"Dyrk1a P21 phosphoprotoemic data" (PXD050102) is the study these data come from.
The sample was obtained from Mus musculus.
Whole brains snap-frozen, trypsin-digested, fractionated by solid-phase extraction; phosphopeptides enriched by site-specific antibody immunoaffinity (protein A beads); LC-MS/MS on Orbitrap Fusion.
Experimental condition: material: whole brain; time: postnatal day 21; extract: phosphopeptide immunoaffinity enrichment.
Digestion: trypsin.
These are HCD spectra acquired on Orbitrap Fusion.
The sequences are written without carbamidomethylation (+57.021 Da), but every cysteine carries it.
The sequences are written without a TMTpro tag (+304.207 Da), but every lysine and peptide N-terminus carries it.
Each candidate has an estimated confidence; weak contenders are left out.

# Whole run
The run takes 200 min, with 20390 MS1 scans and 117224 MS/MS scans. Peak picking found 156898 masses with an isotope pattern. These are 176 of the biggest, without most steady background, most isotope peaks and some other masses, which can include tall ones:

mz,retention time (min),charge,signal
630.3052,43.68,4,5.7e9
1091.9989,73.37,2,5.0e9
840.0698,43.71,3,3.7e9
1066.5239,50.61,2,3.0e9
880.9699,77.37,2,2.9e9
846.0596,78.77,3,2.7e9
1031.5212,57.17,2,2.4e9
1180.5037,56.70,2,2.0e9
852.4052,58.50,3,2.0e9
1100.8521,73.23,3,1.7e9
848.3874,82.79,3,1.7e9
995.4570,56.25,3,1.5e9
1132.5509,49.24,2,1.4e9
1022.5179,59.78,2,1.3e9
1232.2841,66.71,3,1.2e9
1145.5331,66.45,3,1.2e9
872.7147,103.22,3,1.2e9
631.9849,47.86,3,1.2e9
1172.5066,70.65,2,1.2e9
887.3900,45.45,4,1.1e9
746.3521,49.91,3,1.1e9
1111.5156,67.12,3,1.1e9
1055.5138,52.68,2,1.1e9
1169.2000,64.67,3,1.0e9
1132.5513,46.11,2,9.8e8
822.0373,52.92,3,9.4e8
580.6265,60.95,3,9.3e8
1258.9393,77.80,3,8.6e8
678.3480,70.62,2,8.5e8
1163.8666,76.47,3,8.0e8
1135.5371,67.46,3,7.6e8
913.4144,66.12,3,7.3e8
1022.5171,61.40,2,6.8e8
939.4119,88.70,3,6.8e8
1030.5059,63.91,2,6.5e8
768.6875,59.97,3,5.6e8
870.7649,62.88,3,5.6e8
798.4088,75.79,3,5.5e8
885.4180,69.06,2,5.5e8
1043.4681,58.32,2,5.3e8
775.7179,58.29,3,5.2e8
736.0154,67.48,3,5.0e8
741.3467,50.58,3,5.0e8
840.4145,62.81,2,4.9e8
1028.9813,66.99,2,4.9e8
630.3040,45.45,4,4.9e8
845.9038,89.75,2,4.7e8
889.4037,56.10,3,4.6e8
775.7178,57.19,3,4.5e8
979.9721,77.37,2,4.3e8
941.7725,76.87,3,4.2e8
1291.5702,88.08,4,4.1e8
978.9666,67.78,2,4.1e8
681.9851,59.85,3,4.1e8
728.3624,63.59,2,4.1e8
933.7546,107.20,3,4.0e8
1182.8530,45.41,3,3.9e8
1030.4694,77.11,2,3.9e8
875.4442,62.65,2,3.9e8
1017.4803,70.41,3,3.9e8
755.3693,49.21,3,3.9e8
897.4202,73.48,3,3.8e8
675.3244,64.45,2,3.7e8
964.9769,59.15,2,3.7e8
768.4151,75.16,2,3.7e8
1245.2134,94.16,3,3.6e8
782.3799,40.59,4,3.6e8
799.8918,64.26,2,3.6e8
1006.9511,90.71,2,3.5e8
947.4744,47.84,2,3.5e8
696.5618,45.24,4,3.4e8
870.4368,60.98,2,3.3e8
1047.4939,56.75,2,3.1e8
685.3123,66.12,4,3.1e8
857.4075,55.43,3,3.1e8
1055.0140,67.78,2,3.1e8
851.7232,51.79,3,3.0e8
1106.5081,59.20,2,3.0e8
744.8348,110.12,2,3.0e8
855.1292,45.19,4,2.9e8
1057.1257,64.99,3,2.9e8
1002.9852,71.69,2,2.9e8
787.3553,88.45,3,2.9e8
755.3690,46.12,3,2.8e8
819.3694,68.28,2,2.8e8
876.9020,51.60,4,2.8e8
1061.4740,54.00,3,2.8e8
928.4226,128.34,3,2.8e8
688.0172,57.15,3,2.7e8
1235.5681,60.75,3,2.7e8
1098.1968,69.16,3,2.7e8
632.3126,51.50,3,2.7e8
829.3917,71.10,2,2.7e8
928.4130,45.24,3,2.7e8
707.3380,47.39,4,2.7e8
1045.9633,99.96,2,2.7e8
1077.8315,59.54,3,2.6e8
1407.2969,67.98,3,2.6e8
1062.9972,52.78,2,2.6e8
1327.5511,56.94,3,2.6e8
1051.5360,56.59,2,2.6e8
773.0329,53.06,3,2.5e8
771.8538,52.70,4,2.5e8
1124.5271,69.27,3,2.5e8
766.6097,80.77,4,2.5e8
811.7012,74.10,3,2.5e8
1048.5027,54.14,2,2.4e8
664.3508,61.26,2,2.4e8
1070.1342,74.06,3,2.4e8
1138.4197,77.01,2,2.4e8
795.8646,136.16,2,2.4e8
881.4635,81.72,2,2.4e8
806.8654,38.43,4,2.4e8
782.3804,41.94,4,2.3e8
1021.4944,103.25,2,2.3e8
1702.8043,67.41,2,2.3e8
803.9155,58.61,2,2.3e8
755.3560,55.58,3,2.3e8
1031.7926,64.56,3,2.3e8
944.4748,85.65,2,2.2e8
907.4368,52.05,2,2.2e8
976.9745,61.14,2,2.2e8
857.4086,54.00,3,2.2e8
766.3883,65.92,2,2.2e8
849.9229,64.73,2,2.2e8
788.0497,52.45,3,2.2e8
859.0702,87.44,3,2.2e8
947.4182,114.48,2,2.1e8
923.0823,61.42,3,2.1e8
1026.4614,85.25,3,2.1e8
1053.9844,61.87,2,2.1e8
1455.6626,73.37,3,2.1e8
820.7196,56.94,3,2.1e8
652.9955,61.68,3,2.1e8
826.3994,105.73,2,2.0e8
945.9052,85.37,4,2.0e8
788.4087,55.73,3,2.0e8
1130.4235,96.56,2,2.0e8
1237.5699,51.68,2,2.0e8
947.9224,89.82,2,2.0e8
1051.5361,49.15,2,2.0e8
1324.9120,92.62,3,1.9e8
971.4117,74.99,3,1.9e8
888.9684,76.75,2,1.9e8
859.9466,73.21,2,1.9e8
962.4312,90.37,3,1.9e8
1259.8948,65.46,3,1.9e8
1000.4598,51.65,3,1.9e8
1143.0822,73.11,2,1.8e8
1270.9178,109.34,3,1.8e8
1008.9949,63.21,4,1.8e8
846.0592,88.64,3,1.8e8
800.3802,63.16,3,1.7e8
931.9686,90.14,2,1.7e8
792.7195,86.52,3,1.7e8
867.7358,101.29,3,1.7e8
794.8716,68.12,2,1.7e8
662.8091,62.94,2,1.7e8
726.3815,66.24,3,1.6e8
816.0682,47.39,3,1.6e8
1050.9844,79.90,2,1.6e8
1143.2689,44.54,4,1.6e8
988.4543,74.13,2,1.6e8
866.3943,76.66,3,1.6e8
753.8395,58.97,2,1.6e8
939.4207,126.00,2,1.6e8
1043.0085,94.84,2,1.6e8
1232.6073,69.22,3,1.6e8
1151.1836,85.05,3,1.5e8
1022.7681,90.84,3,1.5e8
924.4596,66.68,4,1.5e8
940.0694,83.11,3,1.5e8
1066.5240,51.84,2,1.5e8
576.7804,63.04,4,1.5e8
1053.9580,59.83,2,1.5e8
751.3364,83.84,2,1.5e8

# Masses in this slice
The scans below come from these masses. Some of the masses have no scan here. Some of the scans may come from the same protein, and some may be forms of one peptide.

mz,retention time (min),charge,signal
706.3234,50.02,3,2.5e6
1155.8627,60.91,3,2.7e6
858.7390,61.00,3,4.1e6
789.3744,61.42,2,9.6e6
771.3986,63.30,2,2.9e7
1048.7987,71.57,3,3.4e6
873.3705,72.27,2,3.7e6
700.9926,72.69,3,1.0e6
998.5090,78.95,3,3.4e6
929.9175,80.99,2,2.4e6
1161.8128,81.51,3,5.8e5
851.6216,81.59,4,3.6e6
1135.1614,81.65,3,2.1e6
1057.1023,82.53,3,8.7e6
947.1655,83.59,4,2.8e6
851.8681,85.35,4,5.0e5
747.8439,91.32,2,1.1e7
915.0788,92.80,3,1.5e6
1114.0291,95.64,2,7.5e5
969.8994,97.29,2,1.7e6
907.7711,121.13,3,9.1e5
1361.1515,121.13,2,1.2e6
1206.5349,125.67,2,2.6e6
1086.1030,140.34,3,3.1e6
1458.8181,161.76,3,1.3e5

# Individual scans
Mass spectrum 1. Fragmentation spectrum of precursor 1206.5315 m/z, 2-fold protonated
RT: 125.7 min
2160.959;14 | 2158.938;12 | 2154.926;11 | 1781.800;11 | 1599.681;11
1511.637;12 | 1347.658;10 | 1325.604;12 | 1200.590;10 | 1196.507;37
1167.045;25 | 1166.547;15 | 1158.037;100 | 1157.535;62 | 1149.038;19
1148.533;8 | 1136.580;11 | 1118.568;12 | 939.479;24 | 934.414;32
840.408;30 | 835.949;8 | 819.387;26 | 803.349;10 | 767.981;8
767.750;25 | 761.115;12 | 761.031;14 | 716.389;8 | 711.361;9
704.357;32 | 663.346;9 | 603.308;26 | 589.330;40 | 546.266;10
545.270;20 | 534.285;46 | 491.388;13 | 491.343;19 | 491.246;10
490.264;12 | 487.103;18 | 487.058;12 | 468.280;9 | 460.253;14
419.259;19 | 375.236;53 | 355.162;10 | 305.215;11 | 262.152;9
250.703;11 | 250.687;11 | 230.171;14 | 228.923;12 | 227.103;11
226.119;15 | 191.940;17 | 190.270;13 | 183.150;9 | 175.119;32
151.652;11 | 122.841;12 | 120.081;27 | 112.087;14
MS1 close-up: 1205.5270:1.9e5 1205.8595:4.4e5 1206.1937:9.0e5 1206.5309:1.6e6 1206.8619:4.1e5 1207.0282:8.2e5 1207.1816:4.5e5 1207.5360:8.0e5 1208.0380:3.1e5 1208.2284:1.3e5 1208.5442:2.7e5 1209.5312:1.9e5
Fragment matches:
y1	175.119
y2	262.152
y3	375.236
y4	490.264
y5	589.330
y6	704.357
y7	819.387
y8	934.414
y10	1196.507
b1	419.259
b2	534.285
b3-H3PO4	603.308
b4-H3PO4	716.389
b8-H3PO4	1118.568
precursor-H3PO4(2+)	1157.535
imm(R-NH3)	112.087
imm(F)	120.081
whole tag	305.215
precursor-H3PO4(2+) 13C	1158.037
Leading candidate: NDS[Phospho]LSSLDFDDDDVDLSR
Estimated confidence: 70%
Not ruled out: NDSLS[Phospho]SLDFDDDDVDLSR (25%)
Too few site-determining ions to place the modification firmly.
Source protein: Adenomatous polyposis coli protein (Apc, Q61315)

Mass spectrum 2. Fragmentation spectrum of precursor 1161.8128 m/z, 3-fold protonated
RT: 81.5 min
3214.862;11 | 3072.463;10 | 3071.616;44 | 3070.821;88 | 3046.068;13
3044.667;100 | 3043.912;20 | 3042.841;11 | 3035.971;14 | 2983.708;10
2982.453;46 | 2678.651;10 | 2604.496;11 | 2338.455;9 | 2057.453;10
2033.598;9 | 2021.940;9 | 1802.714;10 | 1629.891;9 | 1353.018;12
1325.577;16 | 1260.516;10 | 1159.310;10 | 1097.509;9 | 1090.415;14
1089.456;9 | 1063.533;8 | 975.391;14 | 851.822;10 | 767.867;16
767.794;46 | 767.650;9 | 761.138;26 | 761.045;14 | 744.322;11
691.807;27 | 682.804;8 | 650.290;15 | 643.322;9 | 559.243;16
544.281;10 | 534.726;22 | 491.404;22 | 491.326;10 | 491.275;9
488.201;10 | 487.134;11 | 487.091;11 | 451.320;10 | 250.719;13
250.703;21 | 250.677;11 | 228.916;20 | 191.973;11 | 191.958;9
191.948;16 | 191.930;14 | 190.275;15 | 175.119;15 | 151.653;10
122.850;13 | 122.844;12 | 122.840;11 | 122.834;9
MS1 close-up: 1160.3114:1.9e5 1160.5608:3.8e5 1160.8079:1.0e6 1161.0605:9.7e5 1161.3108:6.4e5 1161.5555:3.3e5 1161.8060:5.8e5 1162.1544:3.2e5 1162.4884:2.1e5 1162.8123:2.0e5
Fragment matches:
y1	175.119
y4	559.243
y6	744.322
y8	975.391
y8(2+)	488.201
y9	1090.415
y11	1260.516
b8(2+)	650.290
y16-NH3	1802.714
b6-H2O(2+)	534.726
b7-H3PO4(2+)	544.281
b9-H3PO4(2+)	691.807
b10-NH3(2+)	767.794
Leading candidate: HNS[Phospho]FDTVNT[Phospho]ALVEDSEGLDCAGQHCSR
Estimated confidence: 55%
Not ruled out: HNSFDT[Phospho]VNT[Phospho]ALVEDSEGLDCAGQHCSR (25%); HNS[Phospho]FDT[Phospho]VNTALVEDSEGLDCAGQHCSR (5%)
Too few site-determining ions to place the modification firmly.
Source protein: Ankyrin repeat- and BTB/POZ domain-containing protein 3 (Abtb3, Q6GQW0)

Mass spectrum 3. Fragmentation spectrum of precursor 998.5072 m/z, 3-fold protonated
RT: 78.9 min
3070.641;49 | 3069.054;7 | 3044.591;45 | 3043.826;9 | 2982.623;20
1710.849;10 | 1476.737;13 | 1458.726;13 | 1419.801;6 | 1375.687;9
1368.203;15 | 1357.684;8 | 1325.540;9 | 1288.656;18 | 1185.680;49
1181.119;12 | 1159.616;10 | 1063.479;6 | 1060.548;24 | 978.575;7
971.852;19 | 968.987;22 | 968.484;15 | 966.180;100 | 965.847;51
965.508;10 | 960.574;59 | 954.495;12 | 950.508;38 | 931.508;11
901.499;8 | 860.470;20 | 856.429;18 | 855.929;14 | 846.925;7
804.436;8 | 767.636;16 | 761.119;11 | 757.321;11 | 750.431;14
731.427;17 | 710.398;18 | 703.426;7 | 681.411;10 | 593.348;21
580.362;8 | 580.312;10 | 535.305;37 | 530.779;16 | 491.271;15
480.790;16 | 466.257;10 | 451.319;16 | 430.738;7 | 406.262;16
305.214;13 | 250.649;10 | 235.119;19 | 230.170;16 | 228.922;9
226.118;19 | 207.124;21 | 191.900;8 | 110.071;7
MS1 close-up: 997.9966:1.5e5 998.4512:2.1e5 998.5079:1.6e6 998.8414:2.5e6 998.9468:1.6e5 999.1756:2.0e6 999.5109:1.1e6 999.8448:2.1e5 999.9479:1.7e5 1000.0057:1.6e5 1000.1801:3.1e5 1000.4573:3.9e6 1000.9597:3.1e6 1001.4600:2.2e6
Fragment matches:
y1	451.319
y2	580.362
y3	681.411
b1	406.262
b2	535.305
b4	731.427
b5	860.470
b6	931.508
b7	1060.548
b8	1159.616
b9	1288.656
b10	1375.687
b11	1476.737
b13	1710.849
b13(2+)	855.929
b15(2+)	968.484
y4-H3PO4	750.431
y6-H3PO4	960.574
y6-H3PO4(2+)	480.790
y8-H3PO4	1185.680
y8-H3PO4(2+)	593.348
y10-H3PO4	1419.801
y10-H3PO4(2+)	710.398
y12-H3PO4(2+)	804.436
y19-H3PO4(2+)	1181.119
b10-H2O	1357.684
b11-H2O	1458.726
b13-H2O(2+)	846.925
a4	703.426
precursor-H3PO4(3+)	965.847
int. PH-CO	207.124
int. PQ	226.118
int. PH	235.119
imm(H)	110.071
whole tag	305.214
b13(2+) 13C	856.429
precursor-H3PO4(3+) 13C	966.180
b15(2+) 13C	968.987
Leading candidate: TEPVEAEVESTPHPQPLS[Phospho]TEK
Estimated confidence: 98%
Source protein: Band 4.1-like protein 3 (Epb41l3, Q9WV92)

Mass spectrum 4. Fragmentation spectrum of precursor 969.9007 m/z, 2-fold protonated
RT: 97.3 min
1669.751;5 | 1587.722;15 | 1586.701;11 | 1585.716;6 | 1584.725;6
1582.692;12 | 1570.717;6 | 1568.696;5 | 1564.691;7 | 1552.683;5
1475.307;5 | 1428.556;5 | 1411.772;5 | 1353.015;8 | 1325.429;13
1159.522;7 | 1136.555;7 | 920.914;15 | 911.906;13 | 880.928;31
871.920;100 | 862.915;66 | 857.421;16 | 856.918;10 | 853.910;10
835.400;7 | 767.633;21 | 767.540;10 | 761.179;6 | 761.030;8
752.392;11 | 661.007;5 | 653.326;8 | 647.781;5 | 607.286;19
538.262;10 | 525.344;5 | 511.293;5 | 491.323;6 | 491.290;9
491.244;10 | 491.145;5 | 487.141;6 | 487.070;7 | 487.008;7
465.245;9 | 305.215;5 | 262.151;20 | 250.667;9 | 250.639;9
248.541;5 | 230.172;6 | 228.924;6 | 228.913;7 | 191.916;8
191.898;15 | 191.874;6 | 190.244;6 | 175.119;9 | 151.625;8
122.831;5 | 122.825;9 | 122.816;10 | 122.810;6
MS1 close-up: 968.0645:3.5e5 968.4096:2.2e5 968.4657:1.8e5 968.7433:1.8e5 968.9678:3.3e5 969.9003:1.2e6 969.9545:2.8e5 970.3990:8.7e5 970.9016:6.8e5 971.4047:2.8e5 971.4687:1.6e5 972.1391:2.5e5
Fragment matches:
y1	175.119
y2	262.151
y4	538.262
b1	465.245
b3	653.326
b4	752.392
y5-H3PO4	607.286
y7-H3PO4	835.400
b8-H3PO4	1136.555
precursor-H3PO4(2+)	920.914
whole tag	305.215
Leading candidate: CTSVSS[Phospho]LDS[Phospho]FESR
Estimated confidence: 60%
Not ruled out: CTSVS[Phospho]SLDS[Phospho]FESR (40%)
Too few site-determining ions to place the modification firmly.
Source protein: Adenomatous polyposis coli protein (Apc, Q61315)

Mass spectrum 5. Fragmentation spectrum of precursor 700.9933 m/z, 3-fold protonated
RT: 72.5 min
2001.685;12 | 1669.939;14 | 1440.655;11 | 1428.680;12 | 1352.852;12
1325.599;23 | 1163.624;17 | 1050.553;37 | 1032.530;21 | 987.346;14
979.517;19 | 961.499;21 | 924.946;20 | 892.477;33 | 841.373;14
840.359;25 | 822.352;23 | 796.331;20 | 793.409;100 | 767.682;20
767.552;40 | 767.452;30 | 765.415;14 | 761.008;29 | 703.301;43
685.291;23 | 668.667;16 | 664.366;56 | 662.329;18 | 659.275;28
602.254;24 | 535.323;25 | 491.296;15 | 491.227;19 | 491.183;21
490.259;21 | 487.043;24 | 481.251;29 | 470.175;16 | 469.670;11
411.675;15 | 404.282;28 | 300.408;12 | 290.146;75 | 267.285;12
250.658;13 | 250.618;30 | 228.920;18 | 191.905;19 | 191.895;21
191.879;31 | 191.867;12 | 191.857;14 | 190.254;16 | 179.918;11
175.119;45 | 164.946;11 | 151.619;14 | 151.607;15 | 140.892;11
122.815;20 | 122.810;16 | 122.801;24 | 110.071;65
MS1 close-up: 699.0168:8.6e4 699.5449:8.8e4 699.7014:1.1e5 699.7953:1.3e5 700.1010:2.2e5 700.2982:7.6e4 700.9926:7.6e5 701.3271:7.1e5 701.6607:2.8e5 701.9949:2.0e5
Fragment matches:
y1	175.119
y2	290.146
y7(2+)	469.670
b1	404.282
b2	535.323
b3	664.366
b4	793.409
b5	892.477
b6	979.517
b7	1050.553
b8	1163.624
y5-H3PO4	602.254
y6-H3PO4	703.301
y7-H3PO4	840.359
b6-H2O	961.499
b7-H2O	1032.530
a4	765.415
imm(H)	110.071
Leading candidate: VMEEVSAIHTS[Phospho]QDDR
Estimated confidence: 95%
Source protein: Adenomatous polyposis coli protein (Apc, Q61315)

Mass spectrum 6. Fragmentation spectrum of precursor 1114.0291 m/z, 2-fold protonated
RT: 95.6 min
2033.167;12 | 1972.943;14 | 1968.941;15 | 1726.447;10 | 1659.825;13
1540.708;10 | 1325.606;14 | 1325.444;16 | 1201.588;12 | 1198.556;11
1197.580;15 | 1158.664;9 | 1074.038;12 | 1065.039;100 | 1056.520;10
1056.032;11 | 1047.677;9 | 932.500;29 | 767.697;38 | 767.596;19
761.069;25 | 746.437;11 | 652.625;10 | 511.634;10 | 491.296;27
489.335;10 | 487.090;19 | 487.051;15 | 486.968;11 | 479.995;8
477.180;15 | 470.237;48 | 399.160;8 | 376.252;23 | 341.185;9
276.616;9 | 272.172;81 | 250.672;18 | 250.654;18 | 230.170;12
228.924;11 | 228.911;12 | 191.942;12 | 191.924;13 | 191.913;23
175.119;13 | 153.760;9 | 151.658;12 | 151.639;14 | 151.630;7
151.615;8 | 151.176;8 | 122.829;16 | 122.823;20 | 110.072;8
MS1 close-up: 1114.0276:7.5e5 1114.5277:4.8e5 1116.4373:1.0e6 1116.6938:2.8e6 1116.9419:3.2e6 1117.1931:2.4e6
Fragment matches:
y1	175.119
y2	272.172
b1	376.252
b2	489.335
b4	746.437
b6	932.500
b8	1158.664
b12	1659.825
y4-H3PO4	470.237
y10-H3PO4	1197.580
precursor-H3PO4(2+)	1065.039
Leading candidate: AIEQADLLQEEDES[Phospho]PR
Estimated confidence: 99%
Source protein: AP-1 complex subunit sigma-1A (Ap1s1, P61967)

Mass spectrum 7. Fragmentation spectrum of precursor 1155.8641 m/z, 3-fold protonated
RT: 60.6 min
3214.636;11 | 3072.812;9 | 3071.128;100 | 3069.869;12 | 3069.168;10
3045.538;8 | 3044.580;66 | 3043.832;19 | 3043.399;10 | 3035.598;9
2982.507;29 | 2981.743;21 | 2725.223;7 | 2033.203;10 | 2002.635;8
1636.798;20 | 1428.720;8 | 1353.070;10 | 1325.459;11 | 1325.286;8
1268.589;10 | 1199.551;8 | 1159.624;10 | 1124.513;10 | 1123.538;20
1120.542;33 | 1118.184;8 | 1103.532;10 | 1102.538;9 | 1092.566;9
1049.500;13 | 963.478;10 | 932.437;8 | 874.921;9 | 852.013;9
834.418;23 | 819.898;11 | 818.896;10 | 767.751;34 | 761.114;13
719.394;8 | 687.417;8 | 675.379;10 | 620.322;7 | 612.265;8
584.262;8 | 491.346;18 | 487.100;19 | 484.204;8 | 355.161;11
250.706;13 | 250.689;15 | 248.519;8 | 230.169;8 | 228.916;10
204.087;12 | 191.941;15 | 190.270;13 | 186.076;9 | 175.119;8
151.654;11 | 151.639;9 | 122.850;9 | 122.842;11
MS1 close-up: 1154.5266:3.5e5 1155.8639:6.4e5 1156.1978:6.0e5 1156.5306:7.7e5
Fragment matches:
y1	175.119
y6	675.379
y10	1199.551
b3	620.322
b4	719.394
b5	834.418
b7	1049.500
b8	1120.542
y11-H3PO4	1268.589
y15-H3PO4	1636.798
y15-H3PO4(2+)	818.896
y20-H3PO4(2+)	1124.513
b8-H2O	1102.538
b8-NH3	1103.532
Leading candidate: GEEVDQSAPEQEQPATVS[Phospho]HEEEQASTIR
Estimated confidence: 85%
Source protein: Band 4.1-like protein 3 (Epb41l3, Q9WV92)

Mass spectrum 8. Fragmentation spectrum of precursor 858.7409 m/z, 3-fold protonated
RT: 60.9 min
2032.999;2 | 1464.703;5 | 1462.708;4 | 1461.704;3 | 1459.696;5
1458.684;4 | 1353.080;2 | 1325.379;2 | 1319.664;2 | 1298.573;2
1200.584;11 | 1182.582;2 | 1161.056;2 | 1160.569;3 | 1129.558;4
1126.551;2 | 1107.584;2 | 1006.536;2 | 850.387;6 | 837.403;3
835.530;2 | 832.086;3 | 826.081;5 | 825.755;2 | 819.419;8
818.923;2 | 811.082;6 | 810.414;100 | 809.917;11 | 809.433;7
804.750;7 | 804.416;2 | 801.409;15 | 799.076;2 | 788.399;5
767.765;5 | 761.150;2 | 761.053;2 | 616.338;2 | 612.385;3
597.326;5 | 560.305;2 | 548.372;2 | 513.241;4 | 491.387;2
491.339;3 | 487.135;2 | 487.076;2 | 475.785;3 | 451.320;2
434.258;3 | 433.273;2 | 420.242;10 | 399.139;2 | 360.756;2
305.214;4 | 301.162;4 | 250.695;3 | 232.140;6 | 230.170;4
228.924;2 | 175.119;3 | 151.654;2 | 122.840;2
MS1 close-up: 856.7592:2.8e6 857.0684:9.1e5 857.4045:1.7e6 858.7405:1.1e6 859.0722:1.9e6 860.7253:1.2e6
Fragment matches: none
Leading candidate: unassigned

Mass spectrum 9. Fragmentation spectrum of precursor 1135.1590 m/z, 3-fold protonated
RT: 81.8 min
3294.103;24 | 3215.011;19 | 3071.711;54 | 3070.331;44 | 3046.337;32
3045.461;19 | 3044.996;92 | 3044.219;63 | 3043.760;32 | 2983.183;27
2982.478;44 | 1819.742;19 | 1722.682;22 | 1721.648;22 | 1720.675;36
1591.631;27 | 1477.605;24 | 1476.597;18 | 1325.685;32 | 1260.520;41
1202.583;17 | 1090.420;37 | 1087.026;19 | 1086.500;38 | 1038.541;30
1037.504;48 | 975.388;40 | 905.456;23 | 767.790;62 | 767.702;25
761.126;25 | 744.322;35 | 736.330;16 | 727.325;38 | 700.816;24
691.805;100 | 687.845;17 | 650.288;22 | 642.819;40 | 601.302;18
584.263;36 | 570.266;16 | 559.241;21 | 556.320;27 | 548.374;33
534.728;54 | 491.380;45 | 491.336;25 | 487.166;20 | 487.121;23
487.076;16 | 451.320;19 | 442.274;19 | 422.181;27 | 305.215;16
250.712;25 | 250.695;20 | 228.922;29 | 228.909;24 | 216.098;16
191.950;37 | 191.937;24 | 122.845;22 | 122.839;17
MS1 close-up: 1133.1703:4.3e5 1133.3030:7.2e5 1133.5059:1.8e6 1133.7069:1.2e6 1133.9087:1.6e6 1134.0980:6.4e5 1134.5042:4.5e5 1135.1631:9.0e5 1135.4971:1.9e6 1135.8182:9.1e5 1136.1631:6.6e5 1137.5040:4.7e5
Fragment matches:
y3	422.181
y4	559.241
y6	744.322
y8	975.388
y9	1090.420
y11	1260.520
y13	1476.597
y14	1591.631
y15	1720.675
y16	1819.742
b1	442.274
b2	556.320
b5	905.456
b8(2+)	650.288
b9(2+)	700.816
b10(2+)	736.330
b6-H2O(2+)	534.728
b7-H2O(2+)	584.263
b8-H3PO4(2+)	601.302
b9-H2O(2+)	691.805
b10-H2O(2+)	727.325
whole tag	305.215
y13 13C	1477.605
Leading candidate: HNSFDT[Phospho]VNTALVEDSEGLDCAGQHCSR
Estimated confidence: 70%
Not ruled out: HNS[Phospho]FDTVNTALVEDSEGLDCAGQHCSR (30%)
Too few site-determining ions to place the modification firmly.
Source protein: Ankyrin repeat- and BTB/POZ domain-containing protein 3 (Abtb3, Q6GQW0)

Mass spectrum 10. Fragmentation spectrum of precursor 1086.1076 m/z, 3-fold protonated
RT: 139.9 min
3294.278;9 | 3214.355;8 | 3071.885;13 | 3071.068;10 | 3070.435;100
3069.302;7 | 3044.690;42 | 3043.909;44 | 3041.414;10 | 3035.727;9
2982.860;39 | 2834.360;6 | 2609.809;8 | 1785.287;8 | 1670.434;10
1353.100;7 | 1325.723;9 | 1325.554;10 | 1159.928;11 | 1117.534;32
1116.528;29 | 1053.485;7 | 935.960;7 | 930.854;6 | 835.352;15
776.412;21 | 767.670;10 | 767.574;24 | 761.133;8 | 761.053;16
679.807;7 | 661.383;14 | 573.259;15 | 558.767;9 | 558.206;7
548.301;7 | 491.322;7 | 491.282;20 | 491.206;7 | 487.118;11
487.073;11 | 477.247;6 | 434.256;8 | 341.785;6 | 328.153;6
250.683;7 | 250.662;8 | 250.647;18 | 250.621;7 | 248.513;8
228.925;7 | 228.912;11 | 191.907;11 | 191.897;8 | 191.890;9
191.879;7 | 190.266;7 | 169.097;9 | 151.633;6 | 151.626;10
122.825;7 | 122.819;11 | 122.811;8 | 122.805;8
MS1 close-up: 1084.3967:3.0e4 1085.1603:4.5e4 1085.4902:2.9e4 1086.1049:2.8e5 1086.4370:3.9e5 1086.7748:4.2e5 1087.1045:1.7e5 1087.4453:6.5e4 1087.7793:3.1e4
Fragment matches:
y4	573.259
y6	835.352
y9	1116.528
y9(2+)	558.767
b1	434.256
b2	491.282
b3	548.301
b4	661.383
b5	776.412
y9 13C	1117.534
Leading candidate: EGGIDVS[Phospho]DS[Phospho]DDEDDNLPAIFDTCHR
Estimated confidence: 90%
Source protein: RNA polymerase I-specific transcription initiation factor RRN3 (Rrn3, B2RS91)

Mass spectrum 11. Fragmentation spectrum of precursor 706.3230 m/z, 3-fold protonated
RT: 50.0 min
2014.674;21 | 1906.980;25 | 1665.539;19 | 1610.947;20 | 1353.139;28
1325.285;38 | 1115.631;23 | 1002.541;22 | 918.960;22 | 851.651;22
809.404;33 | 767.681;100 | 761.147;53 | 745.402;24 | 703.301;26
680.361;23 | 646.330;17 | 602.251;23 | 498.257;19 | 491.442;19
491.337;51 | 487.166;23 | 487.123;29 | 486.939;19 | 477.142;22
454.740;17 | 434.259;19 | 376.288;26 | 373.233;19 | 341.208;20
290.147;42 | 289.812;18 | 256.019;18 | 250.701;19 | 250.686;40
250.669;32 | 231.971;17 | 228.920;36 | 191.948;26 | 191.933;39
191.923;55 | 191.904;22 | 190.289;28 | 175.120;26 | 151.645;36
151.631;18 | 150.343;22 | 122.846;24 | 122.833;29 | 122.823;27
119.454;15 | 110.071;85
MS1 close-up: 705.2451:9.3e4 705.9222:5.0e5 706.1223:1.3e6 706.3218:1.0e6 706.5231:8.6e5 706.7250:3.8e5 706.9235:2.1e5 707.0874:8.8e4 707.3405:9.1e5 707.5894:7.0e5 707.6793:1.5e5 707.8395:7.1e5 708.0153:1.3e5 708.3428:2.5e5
Compared with scan 5, the neutral mass is about 15.99 Da heavier. Shared peaks include scan 5's y1 and y2. Shifted by that mass: that scan's b3 to 680.361, b4 to 809.404.
Fragment matches:
y1	175.120
y2	290.147
b3	680.361
b4	809.404
y5-H3PO4	602.251
y6-H3PO4	703.301
b4-CH4SO	745.402
b7-CH4SO	1002.541
b8-CH4SO	1115.631
a1	376.288
imm(H)	110.071
Leading candidate: VM[Oxidation]EEVSAIHTS[Phospho]QDDR
Estimated confidence: 85%
Source protein: Adenomatous polyposis coli protein (Apc, Q61315)

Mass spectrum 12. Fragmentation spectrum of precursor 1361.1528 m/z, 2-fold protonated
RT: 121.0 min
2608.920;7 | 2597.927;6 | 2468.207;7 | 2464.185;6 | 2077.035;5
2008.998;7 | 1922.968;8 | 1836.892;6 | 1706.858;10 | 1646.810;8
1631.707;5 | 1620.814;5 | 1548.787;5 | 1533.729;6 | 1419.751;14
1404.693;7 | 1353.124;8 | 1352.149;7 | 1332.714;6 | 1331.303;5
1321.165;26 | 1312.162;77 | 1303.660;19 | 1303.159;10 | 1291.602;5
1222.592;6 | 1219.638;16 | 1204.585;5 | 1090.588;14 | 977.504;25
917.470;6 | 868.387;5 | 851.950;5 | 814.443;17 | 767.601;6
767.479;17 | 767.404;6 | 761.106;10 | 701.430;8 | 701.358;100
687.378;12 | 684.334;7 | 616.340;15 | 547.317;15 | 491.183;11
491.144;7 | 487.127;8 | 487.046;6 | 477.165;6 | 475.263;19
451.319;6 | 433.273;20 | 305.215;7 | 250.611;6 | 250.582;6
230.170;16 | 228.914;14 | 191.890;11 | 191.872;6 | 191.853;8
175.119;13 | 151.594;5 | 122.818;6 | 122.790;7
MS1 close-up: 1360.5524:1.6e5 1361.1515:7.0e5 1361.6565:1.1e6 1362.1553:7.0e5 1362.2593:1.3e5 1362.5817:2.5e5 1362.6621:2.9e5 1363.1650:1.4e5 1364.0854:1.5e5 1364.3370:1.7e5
Fragment matches:
y1	175.119
y4	475.263
y6	701.358
y7	814.443
y8	977.504
y9	1090.588
y10	1219.638
y11	1332.714
y12	1419.751
y13	1548.787
y15	1706.858
b1	433.273
b2	547.317
b12	1631.707
y6-NH3	684.334
b3-H3PO4	616.340
b4-H3PO4	687.378
b5-H2O	868.387
b6-H3PO4	917.470
b9-H3PO4	1204.585
b10-H3PO4	1291.602
b11-H3PO4	1404.693
b12-H3PO4	1533.729
b13-H3PO4	1646.810
b15-H3PO4	1922.968
precursor-H3PO4(2+)	1312.162
precursor-H2O(2+)	1352.149
whole tag	305.215
Leading candidate: QNS[Phospho]ATESAESIEIYIPEAQTR
Estimated confidence: 98%
Source protein: Disks large-associated protein 1 (Dlgap1, Q9D415)

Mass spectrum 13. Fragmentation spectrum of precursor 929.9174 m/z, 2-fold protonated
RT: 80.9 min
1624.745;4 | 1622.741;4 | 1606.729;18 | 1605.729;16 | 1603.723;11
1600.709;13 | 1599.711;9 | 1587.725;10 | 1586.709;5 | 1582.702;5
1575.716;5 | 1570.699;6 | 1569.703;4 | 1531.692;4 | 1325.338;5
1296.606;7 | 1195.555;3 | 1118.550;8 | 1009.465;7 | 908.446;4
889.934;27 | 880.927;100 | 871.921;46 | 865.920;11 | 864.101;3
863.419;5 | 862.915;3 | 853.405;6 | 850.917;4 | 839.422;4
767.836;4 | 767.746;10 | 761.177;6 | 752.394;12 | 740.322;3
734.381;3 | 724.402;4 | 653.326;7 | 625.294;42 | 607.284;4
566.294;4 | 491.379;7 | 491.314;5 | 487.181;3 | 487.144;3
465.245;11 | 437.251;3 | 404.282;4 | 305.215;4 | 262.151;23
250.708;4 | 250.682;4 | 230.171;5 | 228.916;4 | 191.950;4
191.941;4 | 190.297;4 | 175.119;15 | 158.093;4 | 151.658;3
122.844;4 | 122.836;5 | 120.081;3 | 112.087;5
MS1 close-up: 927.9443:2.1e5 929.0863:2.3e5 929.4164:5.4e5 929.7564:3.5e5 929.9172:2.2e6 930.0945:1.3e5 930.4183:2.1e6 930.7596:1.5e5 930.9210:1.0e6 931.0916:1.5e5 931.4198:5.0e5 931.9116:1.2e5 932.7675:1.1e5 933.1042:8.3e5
Fragment matches:
y1	175.119
y2	262.151
y5	625.294
y6	740.322
y7	853.405
b1	465.245
b2	566.294
b3	653.326
b4	752.394
b5	839.422
y1-NH3	158.093
y5-H2O	607.284
y9-H3PO4	1009.465
y11-H3PO4	1195.555
y12-H3PO4	1296.606
b4-H2O	734.381
b6-H3PO4	908.446
a1	437.251
a4	724.402
precursor-H3PO4(2+)	880.927
imm(R-NH3)	112.087
imm(F)	120.081
whole tag	305.215
Leading candidate: CTSVSS[Phospho]LDSFESR
Estimated confidence: 95%
Source protein: Adenomatous polyposis coli protein (Apc, Q61315)

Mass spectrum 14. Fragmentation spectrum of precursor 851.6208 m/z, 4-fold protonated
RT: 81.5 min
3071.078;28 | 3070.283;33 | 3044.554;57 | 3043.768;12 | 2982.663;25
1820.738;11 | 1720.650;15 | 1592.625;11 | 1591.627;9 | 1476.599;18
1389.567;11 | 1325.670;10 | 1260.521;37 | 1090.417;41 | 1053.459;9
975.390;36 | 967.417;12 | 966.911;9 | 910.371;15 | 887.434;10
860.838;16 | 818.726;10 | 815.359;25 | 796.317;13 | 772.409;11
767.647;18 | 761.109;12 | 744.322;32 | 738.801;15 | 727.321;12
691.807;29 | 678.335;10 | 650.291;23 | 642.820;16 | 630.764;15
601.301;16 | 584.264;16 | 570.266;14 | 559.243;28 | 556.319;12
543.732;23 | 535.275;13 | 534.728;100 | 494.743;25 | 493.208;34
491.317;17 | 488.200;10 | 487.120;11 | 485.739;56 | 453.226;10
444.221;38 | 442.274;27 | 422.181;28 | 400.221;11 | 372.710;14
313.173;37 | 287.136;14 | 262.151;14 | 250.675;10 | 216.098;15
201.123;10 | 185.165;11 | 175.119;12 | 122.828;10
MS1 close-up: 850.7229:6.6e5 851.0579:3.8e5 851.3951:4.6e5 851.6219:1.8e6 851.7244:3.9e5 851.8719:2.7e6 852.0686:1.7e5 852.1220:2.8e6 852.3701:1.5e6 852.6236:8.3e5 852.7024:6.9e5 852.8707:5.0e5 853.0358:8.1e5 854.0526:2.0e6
Fragment matches:
y1	175.119
y2	262.151
y3	422.181
y4	559.243
y6	744.322
y7	815.359
y8	975.390
y8(2+)	488.200
y9	1090.417
y11	1260.521
y11(2+)	630.764
y12	1389.567
y13	1476.599
y13(2+)	738.801
y14	1591.627
y14(2+)	796.317
y15(2+)	860.838
y16(2+)	910.371
y17(2+)	966.911
b1	442.274
b2	556.319
b5(2+)	493.208
b6(2+)	543.732
b8(2+)	650.291
b3-H3PO4(2+)	313.173
b4-H3PO4	772.409
b5-H3PO4	887.434
b5-H3PO4(2+)	444.221
b6-H3PO4(2+)	494.743
b6-H2O(2+)	534.728
b7-H2O(2+)	584.264
b8-H3PO4(2+)	601.301
b9-H2O(2+)	691.807
b10-H2O(2+)	727.321
int. TV	201.123
int. NT	216.098
int. NTA	287.136
int. NTAL	400.221
y17(2+) 13C	967.417
y14 13C	1592.625
Leading candidate: HNS[Phospho]FDTVNTALVEDSEGLDCAGQHCSR
Estimated confidence: 99%
Source protein: Ankyrin repeat- and BTB/POZ domain-containing protein 3 (Abtb3, Q6GQW0)

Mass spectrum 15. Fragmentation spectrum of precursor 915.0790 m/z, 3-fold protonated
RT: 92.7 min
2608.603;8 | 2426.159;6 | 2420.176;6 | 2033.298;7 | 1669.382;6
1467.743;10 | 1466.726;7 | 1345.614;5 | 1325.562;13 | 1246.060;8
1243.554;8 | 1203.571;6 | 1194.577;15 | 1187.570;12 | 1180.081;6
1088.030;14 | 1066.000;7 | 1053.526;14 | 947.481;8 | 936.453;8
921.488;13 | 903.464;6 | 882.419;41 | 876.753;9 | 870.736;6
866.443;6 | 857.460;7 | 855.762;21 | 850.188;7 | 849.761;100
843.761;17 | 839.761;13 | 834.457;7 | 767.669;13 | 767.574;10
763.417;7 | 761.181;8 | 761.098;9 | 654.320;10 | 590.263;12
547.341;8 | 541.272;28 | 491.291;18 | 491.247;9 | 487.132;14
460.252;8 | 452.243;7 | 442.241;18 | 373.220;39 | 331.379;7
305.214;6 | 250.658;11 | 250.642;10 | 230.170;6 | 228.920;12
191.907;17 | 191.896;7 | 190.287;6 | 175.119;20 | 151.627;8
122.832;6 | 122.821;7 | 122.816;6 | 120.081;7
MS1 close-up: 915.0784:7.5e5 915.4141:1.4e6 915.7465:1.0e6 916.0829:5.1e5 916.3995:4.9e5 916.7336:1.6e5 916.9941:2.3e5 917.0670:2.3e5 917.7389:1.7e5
Fragment matches:
y1	175.119
y3	373.220
y10(2+)	590.263
b2	547.341
b4	763.417
b5	834.457
b6	921.488
y4-H3PO4	442.241
y6-H3PO4	654.320
y10-H3PO4(2+)	541.272
b11-H3PO4	1466.726
b15-H3PO4(2+)	947.481
b17-H3PO4(2+)	1053.526
precursor-H3PO4(3+)	882.419
imm(F)	120.081
whole tag	305.214
Leading candidate: LEESASFESLS[Phospho]PSSRPDS[Phospho]PTR
Estimated confidence: 75%
Not ruled out: LEESASFES[Phospho]LSPSSRPDS[Phospho]PTR (10%)
Too few site-determining ions to place the modification firmly.
Source protein: Adenomatous polyposis coli protein (Apc, Q61315)

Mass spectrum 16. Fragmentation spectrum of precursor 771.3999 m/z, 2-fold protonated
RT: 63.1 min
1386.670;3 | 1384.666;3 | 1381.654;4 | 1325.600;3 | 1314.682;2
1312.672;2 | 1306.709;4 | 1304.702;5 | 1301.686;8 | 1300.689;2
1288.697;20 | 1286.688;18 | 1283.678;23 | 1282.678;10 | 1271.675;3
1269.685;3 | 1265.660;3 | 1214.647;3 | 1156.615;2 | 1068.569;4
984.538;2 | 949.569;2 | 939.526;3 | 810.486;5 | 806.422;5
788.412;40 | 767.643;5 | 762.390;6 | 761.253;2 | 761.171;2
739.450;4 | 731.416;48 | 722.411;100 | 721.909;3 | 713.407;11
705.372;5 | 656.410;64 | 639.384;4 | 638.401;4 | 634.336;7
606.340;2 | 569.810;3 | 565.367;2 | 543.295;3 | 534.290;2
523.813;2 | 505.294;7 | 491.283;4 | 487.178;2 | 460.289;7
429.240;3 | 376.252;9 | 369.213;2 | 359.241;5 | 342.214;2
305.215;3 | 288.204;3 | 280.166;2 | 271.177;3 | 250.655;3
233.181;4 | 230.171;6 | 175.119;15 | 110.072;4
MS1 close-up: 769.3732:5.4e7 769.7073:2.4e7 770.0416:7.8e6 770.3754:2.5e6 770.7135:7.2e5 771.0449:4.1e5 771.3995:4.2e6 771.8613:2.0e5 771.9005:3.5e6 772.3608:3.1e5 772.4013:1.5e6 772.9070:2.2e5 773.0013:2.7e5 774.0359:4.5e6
Fragment matches:
y1	175.119
y2	288.204
y3	359.241
y4	460.289
y6	656.410
b1	376.252
b2	505.294
b3	634.336
b4	705.372
y2-NH3	271.177
y3-NH3	342.214
y6-H2O	638.401
y6-NH3	639.384
y7-H3PO4	739.450
y8-H3PO4	810.486
y9-H3PO4	939.526
y10-H3PO4	1068.569
b5-H3PO4	788.412
b7-H3PO4	984.538
b9-H3PO4	1156.615
a3	606.340
precursor-H3PO4(2+)	722.411
precursor-H2O(2+)	762.390
int. PVTA	369.213
whole tag	305.215
Leading candidate: AEEAT[Phospho]PVTALR
Estimated confidence: 99%
Source protein: Band 4.1-like protein 3 (Epb41l3, Q9WV92)

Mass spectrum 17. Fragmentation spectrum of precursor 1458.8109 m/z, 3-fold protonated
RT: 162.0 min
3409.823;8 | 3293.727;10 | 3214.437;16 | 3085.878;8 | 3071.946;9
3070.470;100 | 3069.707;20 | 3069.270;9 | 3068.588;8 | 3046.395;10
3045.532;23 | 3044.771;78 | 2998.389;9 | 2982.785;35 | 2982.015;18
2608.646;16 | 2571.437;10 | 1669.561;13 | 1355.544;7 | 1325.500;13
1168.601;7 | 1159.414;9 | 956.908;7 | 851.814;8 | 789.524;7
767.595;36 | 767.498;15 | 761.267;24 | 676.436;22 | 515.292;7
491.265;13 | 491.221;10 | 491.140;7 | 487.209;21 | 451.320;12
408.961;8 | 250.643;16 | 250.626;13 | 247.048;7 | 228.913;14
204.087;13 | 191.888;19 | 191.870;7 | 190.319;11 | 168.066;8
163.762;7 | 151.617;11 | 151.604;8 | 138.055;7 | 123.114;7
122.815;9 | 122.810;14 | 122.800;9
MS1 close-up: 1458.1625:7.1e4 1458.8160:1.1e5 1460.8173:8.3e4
Fragment matches: none
Leading candidate: none found

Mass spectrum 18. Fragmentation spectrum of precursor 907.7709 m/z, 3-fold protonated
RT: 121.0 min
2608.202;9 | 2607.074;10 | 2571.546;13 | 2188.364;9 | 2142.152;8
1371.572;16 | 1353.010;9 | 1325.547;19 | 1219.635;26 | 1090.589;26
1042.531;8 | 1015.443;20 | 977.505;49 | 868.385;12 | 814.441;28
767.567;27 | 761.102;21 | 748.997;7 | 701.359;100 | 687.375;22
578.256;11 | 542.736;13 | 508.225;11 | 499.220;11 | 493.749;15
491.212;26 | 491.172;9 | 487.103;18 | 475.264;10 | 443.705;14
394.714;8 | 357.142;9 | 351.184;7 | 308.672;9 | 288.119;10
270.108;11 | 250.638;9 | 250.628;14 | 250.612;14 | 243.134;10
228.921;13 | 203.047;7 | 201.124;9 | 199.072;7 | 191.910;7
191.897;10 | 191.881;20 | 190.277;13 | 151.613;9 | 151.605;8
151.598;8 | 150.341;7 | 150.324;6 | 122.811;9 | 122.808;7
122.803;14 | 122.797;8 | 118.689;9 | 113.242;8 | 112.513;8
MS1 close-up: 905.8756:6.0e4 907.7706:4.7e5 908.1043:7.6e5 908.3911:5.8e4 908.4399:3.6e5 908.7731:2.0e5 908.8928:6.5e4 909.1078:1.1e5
Same neutral mass as scan 12, at another charge and at about the same time. Shared peaks include that scan's y4, y6, y7, y8, y9 and y10.
Fragment matches:
y4	475.264
y6	701.359
y6(2+)	351.184
y7	814.441
y8	977.505
y9	1090.589
y10	1219.635
b6	1015.443
b4-H3PO4	687.375
b5-H2O	868.385
b10-H2O	1371.572
int. ESA-H2O	270.108
int. ESA	288.119
Leading candidate: QNS[Phospho]ATESAESIEIYIPEAQTR
Estimated confidence: 90%
Source protein: Disks large-associated protein 1 (Dlgap1, Q9D415)

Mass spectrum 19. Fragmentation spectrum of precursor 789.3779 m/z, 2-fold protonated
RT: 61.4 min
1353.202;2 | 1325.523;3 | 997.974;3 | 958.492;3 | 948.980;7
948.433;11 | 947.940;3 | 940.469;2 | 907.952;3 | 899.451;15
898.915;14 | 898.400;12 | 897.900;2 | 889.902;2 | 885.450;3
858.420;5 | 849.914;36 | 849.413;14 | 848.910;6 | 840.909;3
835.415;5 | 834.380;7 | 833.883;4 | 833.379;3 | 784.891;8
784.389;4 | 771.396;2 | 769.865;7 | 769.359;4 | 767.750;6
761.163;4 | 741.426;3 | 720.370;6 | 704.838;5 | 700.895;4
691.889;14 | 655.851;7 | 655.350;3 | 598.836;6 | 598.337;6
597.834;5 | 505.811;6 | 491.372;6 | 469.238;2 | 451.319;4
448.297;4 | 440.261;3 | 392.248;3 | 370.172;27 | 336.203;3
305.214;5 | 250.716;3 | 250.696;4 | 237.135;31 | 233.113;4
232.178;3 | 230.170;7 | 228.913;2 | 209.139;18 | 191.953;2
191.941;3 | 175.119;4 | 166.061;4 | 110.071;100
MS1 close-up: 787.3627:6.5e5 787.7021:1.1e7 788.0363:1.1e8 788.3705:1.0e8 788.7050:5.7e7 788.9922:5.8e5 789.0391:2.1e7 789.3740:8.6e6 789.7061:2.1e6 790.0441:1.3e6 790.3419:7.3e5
Fragment matches: none
Leading candidate: not identified

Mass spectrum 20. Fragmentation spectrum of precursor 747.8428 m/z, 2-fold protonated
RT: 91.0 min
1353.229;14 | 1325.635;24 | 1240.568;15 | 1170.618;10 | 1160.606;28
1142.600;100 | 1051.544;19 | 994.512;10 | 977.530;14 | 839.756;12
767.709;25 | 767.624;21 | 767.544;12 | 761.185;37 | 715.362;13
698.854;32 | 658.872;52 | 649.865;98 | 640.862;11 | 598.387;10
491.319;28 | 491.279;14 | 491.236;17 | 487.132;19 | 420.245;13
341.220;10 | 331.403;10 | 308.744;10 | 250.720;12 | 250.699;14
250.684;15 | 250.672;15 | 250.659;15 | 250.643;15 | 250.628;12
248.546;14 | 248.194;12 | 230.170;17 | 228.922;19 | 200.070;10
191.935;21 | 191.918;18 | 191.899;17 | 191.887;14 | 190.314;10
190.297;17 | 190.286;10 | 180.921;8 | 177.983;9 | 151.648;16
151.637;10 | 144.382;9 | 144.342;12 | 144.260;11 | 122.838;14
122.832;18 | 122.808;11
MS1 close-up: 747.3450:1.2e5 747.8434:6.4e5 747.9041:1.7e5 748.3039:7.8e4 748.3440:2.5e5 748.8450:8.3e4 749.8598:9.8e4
Fragment matches: none
Leading candidate: not identified

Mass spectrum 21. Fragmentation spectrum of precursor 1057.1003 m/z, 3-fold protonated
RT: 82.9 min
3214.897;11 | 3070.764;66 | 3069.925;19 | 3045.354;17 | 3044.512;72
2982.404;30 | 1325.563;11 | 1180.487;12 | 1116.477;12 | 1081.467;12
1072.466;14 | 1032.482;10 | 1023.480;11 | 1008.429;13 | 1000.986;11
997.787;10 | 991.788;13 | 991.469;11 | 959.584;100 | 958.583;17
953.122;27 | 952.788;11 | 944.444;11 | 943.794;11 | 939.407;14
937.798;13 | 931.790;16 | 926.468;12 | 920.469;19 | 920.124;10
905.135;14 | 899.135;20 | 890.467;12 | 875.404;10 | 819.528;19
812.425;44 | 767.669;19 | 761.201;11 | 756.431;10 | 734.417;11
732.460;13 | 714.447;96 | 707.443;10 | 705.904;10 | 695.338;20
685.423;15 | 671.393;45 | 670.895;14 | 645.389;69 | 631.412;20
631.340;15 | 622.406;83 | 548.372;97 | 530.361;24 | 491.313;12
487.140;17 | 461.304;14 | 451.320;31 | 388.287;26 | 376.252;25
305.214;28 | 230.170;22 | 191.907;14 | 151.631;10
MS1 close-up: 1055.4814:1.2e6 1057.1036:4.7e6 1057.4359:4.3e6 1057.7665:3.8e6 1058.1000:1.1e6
Fragment matches:
y1	451.320
y2	548.372
y4	812.425
y6(2+)	671.393
b1	376.252
b4	695.338
b6	939.407
y2-H2O	530.361
y4-H3PO4	714.447
y6-H3PO4(2+)	622.406
y7-H3PO4(2+)	705.904
y8-H3PO4(2+)	756.431
b4-CH4SO	631.340
b6-CH4SO	875.404
b7-H3PO4	1008.429
whole tag	305.214
Leading candidate: AM[Oxidation]GDEDS[Phospho]GDS[Phospho]DTS[Phospho]PKPS[Phospho]PK
Estimated confidence: 95%
Source protein: Disks large-associated protein 1 (Dlgap1, Q9D415)

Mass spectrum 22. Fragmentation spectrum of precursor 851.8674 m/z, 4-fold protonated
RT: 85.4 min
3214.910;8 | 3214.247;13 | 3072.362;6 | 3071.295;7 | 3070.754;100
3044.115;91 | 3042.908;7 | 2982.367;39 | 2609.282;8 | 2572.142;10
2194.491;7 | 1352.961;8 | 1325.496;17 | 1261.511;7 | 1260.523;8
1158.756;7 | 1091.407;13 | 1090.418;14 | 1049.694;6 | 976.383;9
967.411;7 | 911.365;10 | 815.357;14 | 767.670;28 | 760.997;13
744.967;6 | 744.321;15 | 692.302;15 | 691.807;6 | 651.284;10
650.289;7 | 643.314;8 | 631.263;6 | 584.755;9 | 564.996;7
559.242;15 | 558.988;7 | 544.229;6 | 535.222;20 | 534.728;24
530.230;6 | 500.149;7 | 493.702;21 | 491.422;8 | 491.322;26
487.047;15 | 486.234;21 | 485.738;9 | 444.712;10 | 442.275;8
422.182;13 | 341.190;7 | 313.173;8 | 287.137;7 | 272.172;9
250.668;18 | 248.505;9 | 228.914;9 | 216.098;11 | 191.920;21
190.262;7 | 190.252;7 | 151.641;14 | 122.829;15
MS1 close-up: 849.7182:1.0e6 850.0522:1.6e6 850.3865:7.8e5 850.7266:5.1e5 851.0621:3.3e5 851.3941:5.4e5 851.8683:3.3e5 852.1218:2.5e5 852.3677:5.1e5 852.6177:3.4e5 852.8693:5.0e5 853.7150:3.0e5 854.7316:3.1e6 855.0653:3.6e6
Compared with scan 14, the neutral mass is about 0.99 Da heavier. The peaks in common include scan 14's b1, y3, y4, y6, y7, y9 and y11. Moved by the same mass, divided by the ion's charge: that scan's b5(2+) to 493.702, b6(2+) to 544.229.
Fragment matches:
y3	422.182
y4	559.242
y6	744.321
y7	815.357
y9	1090.418
y11	1260.523
b1	442.275
b5(2+)	493.702
b6(2+)	544.229
b5-H3PO4(2+)	444.712
b6-H2O(2+)	535.222
b7-H2O(2+)	584.755
b9-H2O(2+)	692.302
Leading candidate: HN[Deamidated]S[Phospho]FDTVNTALVEDSEGLDCAGQHCSR
Estimated confidence: 80%
Not ruled out: HNS[Phospho]FDTVNTALVEDSEGLDCAGQHCSR as its M+1 isotope (10%)
The extra dalton could be deamidation or an isotope peak.
Source protein: Ankyrin repeat- and BTB/POZ domain-containing protein 3 (Abtb3, Q6GQW0)

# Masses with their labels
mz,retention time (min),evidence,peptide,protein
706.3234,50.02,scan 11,VM[Oxidation]EEVSAIHTS[Phospho]QDDR,Apc
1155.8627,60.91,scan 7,GEEVDQSAPEQEQPATVS[Phospho]HEEEQASTIR,Epb41l3
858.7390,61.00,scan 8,unknown,-
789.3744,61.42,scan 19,unknown,-
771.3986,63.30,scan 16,AEEAT[Phospho]PVTALR,Epb41l3
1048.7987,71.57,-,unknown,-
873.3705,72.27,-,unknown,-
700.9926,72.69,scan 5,VMEEVSAIHTS[Phospho]QDDR,Apc
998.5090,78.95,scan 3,TEPVEAEVESTPHPQPLS[Phospho]TEK,Epb41l3
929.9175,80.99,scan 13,CTSVSS[Phospho]LDSFESR,Apc
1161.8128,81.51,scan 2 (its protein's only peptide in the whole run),HNS[Phospho]FDTVNT[Phospho]ALVEDSEGLDCAGQHCSR (site uncertain),Abtb3 (rests on one peptide)
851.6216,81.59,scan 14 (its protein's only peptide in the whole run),HNS[Phospho]FDTVNTALVEDSEGLDCAGQHCSR,Abtb3 (rests on one peptide)
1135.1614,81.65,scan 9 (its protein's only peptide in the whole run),HNSFDT[Phospho]VNTALVEDSEGLDCAGQHCSR (site uncertain),Abtb3 (rests on one peptide)
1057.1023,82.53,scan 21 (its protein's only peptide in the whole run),AM[Oxidation]GDEDS[Phospho]GDS[Phospho]DTS[Phospho]PKPS[Phospho]PK,Dlgap1 (rests on one peptide)
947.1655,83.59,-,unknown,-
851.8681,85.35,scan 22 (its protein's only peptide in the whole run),HN[Deamidated]S[Phospho]FDTVNTALVEDSEGLDCAGQHCSR (uncertain),Abtb3 (rests on one peptide)
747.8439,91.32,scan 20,unknown,-
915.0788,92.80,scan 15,LEESASFESLS[Phospho]PSSRPDS[Phospho]PTR (site uncertain),Apc
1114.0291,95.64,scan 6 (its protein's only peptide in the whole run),AIEQADLLQEEDES[Phospho]PR,Ap1s1 (rests on one peptide)
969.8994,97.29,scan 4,CTSVSS[Phospho]LDS[Phospho]FESR (site uncertain),Apc
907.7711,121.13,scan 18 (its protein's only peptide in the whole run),QNS[Phospho]ATESAESIEIYIPEAQTR,Dlgap1 (rests on one peptide)
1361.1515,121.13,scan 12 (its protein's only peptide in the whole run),QNS[Phospho]ATESAESIEIYIPEAQTR,Dlgap1 (rests on one peptide)
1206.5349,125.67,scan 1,NDS[Phospho]LSSLDFDDDDVDLSR (site uncertain),Apc
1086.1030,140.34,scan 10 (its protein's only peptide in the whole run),EGGIDVS[Phospho]DS[Phospho]DDEDDNLPAIFDTCHR,Rrn3 (rests on one peptide)
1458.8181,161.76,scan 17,unknown,-

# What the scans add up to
- Scans 1, 4, 5, 11, 13 and 15: 4 peptides of Adenomatous polyposis coli protein (Apc, Q61315). These scans cover residues 888-902, 1386-1398, 1857-1874 and 2456-2476 of its 2845 residues.
- Scans 3, 7 and 16: 3 peptides of Band 4.1-like protein 3 (Epb41l3, Q9WV92). These scans cover residues 514-524, 669-689 and 750-777 of its 929 residues.
- Scans 12, 18 and 21: 2 peptides of Disks large-associated protein 1 (Dlgap1, Q9D415). These scans cover residues 356-374 and 971-991 of its 992 residues.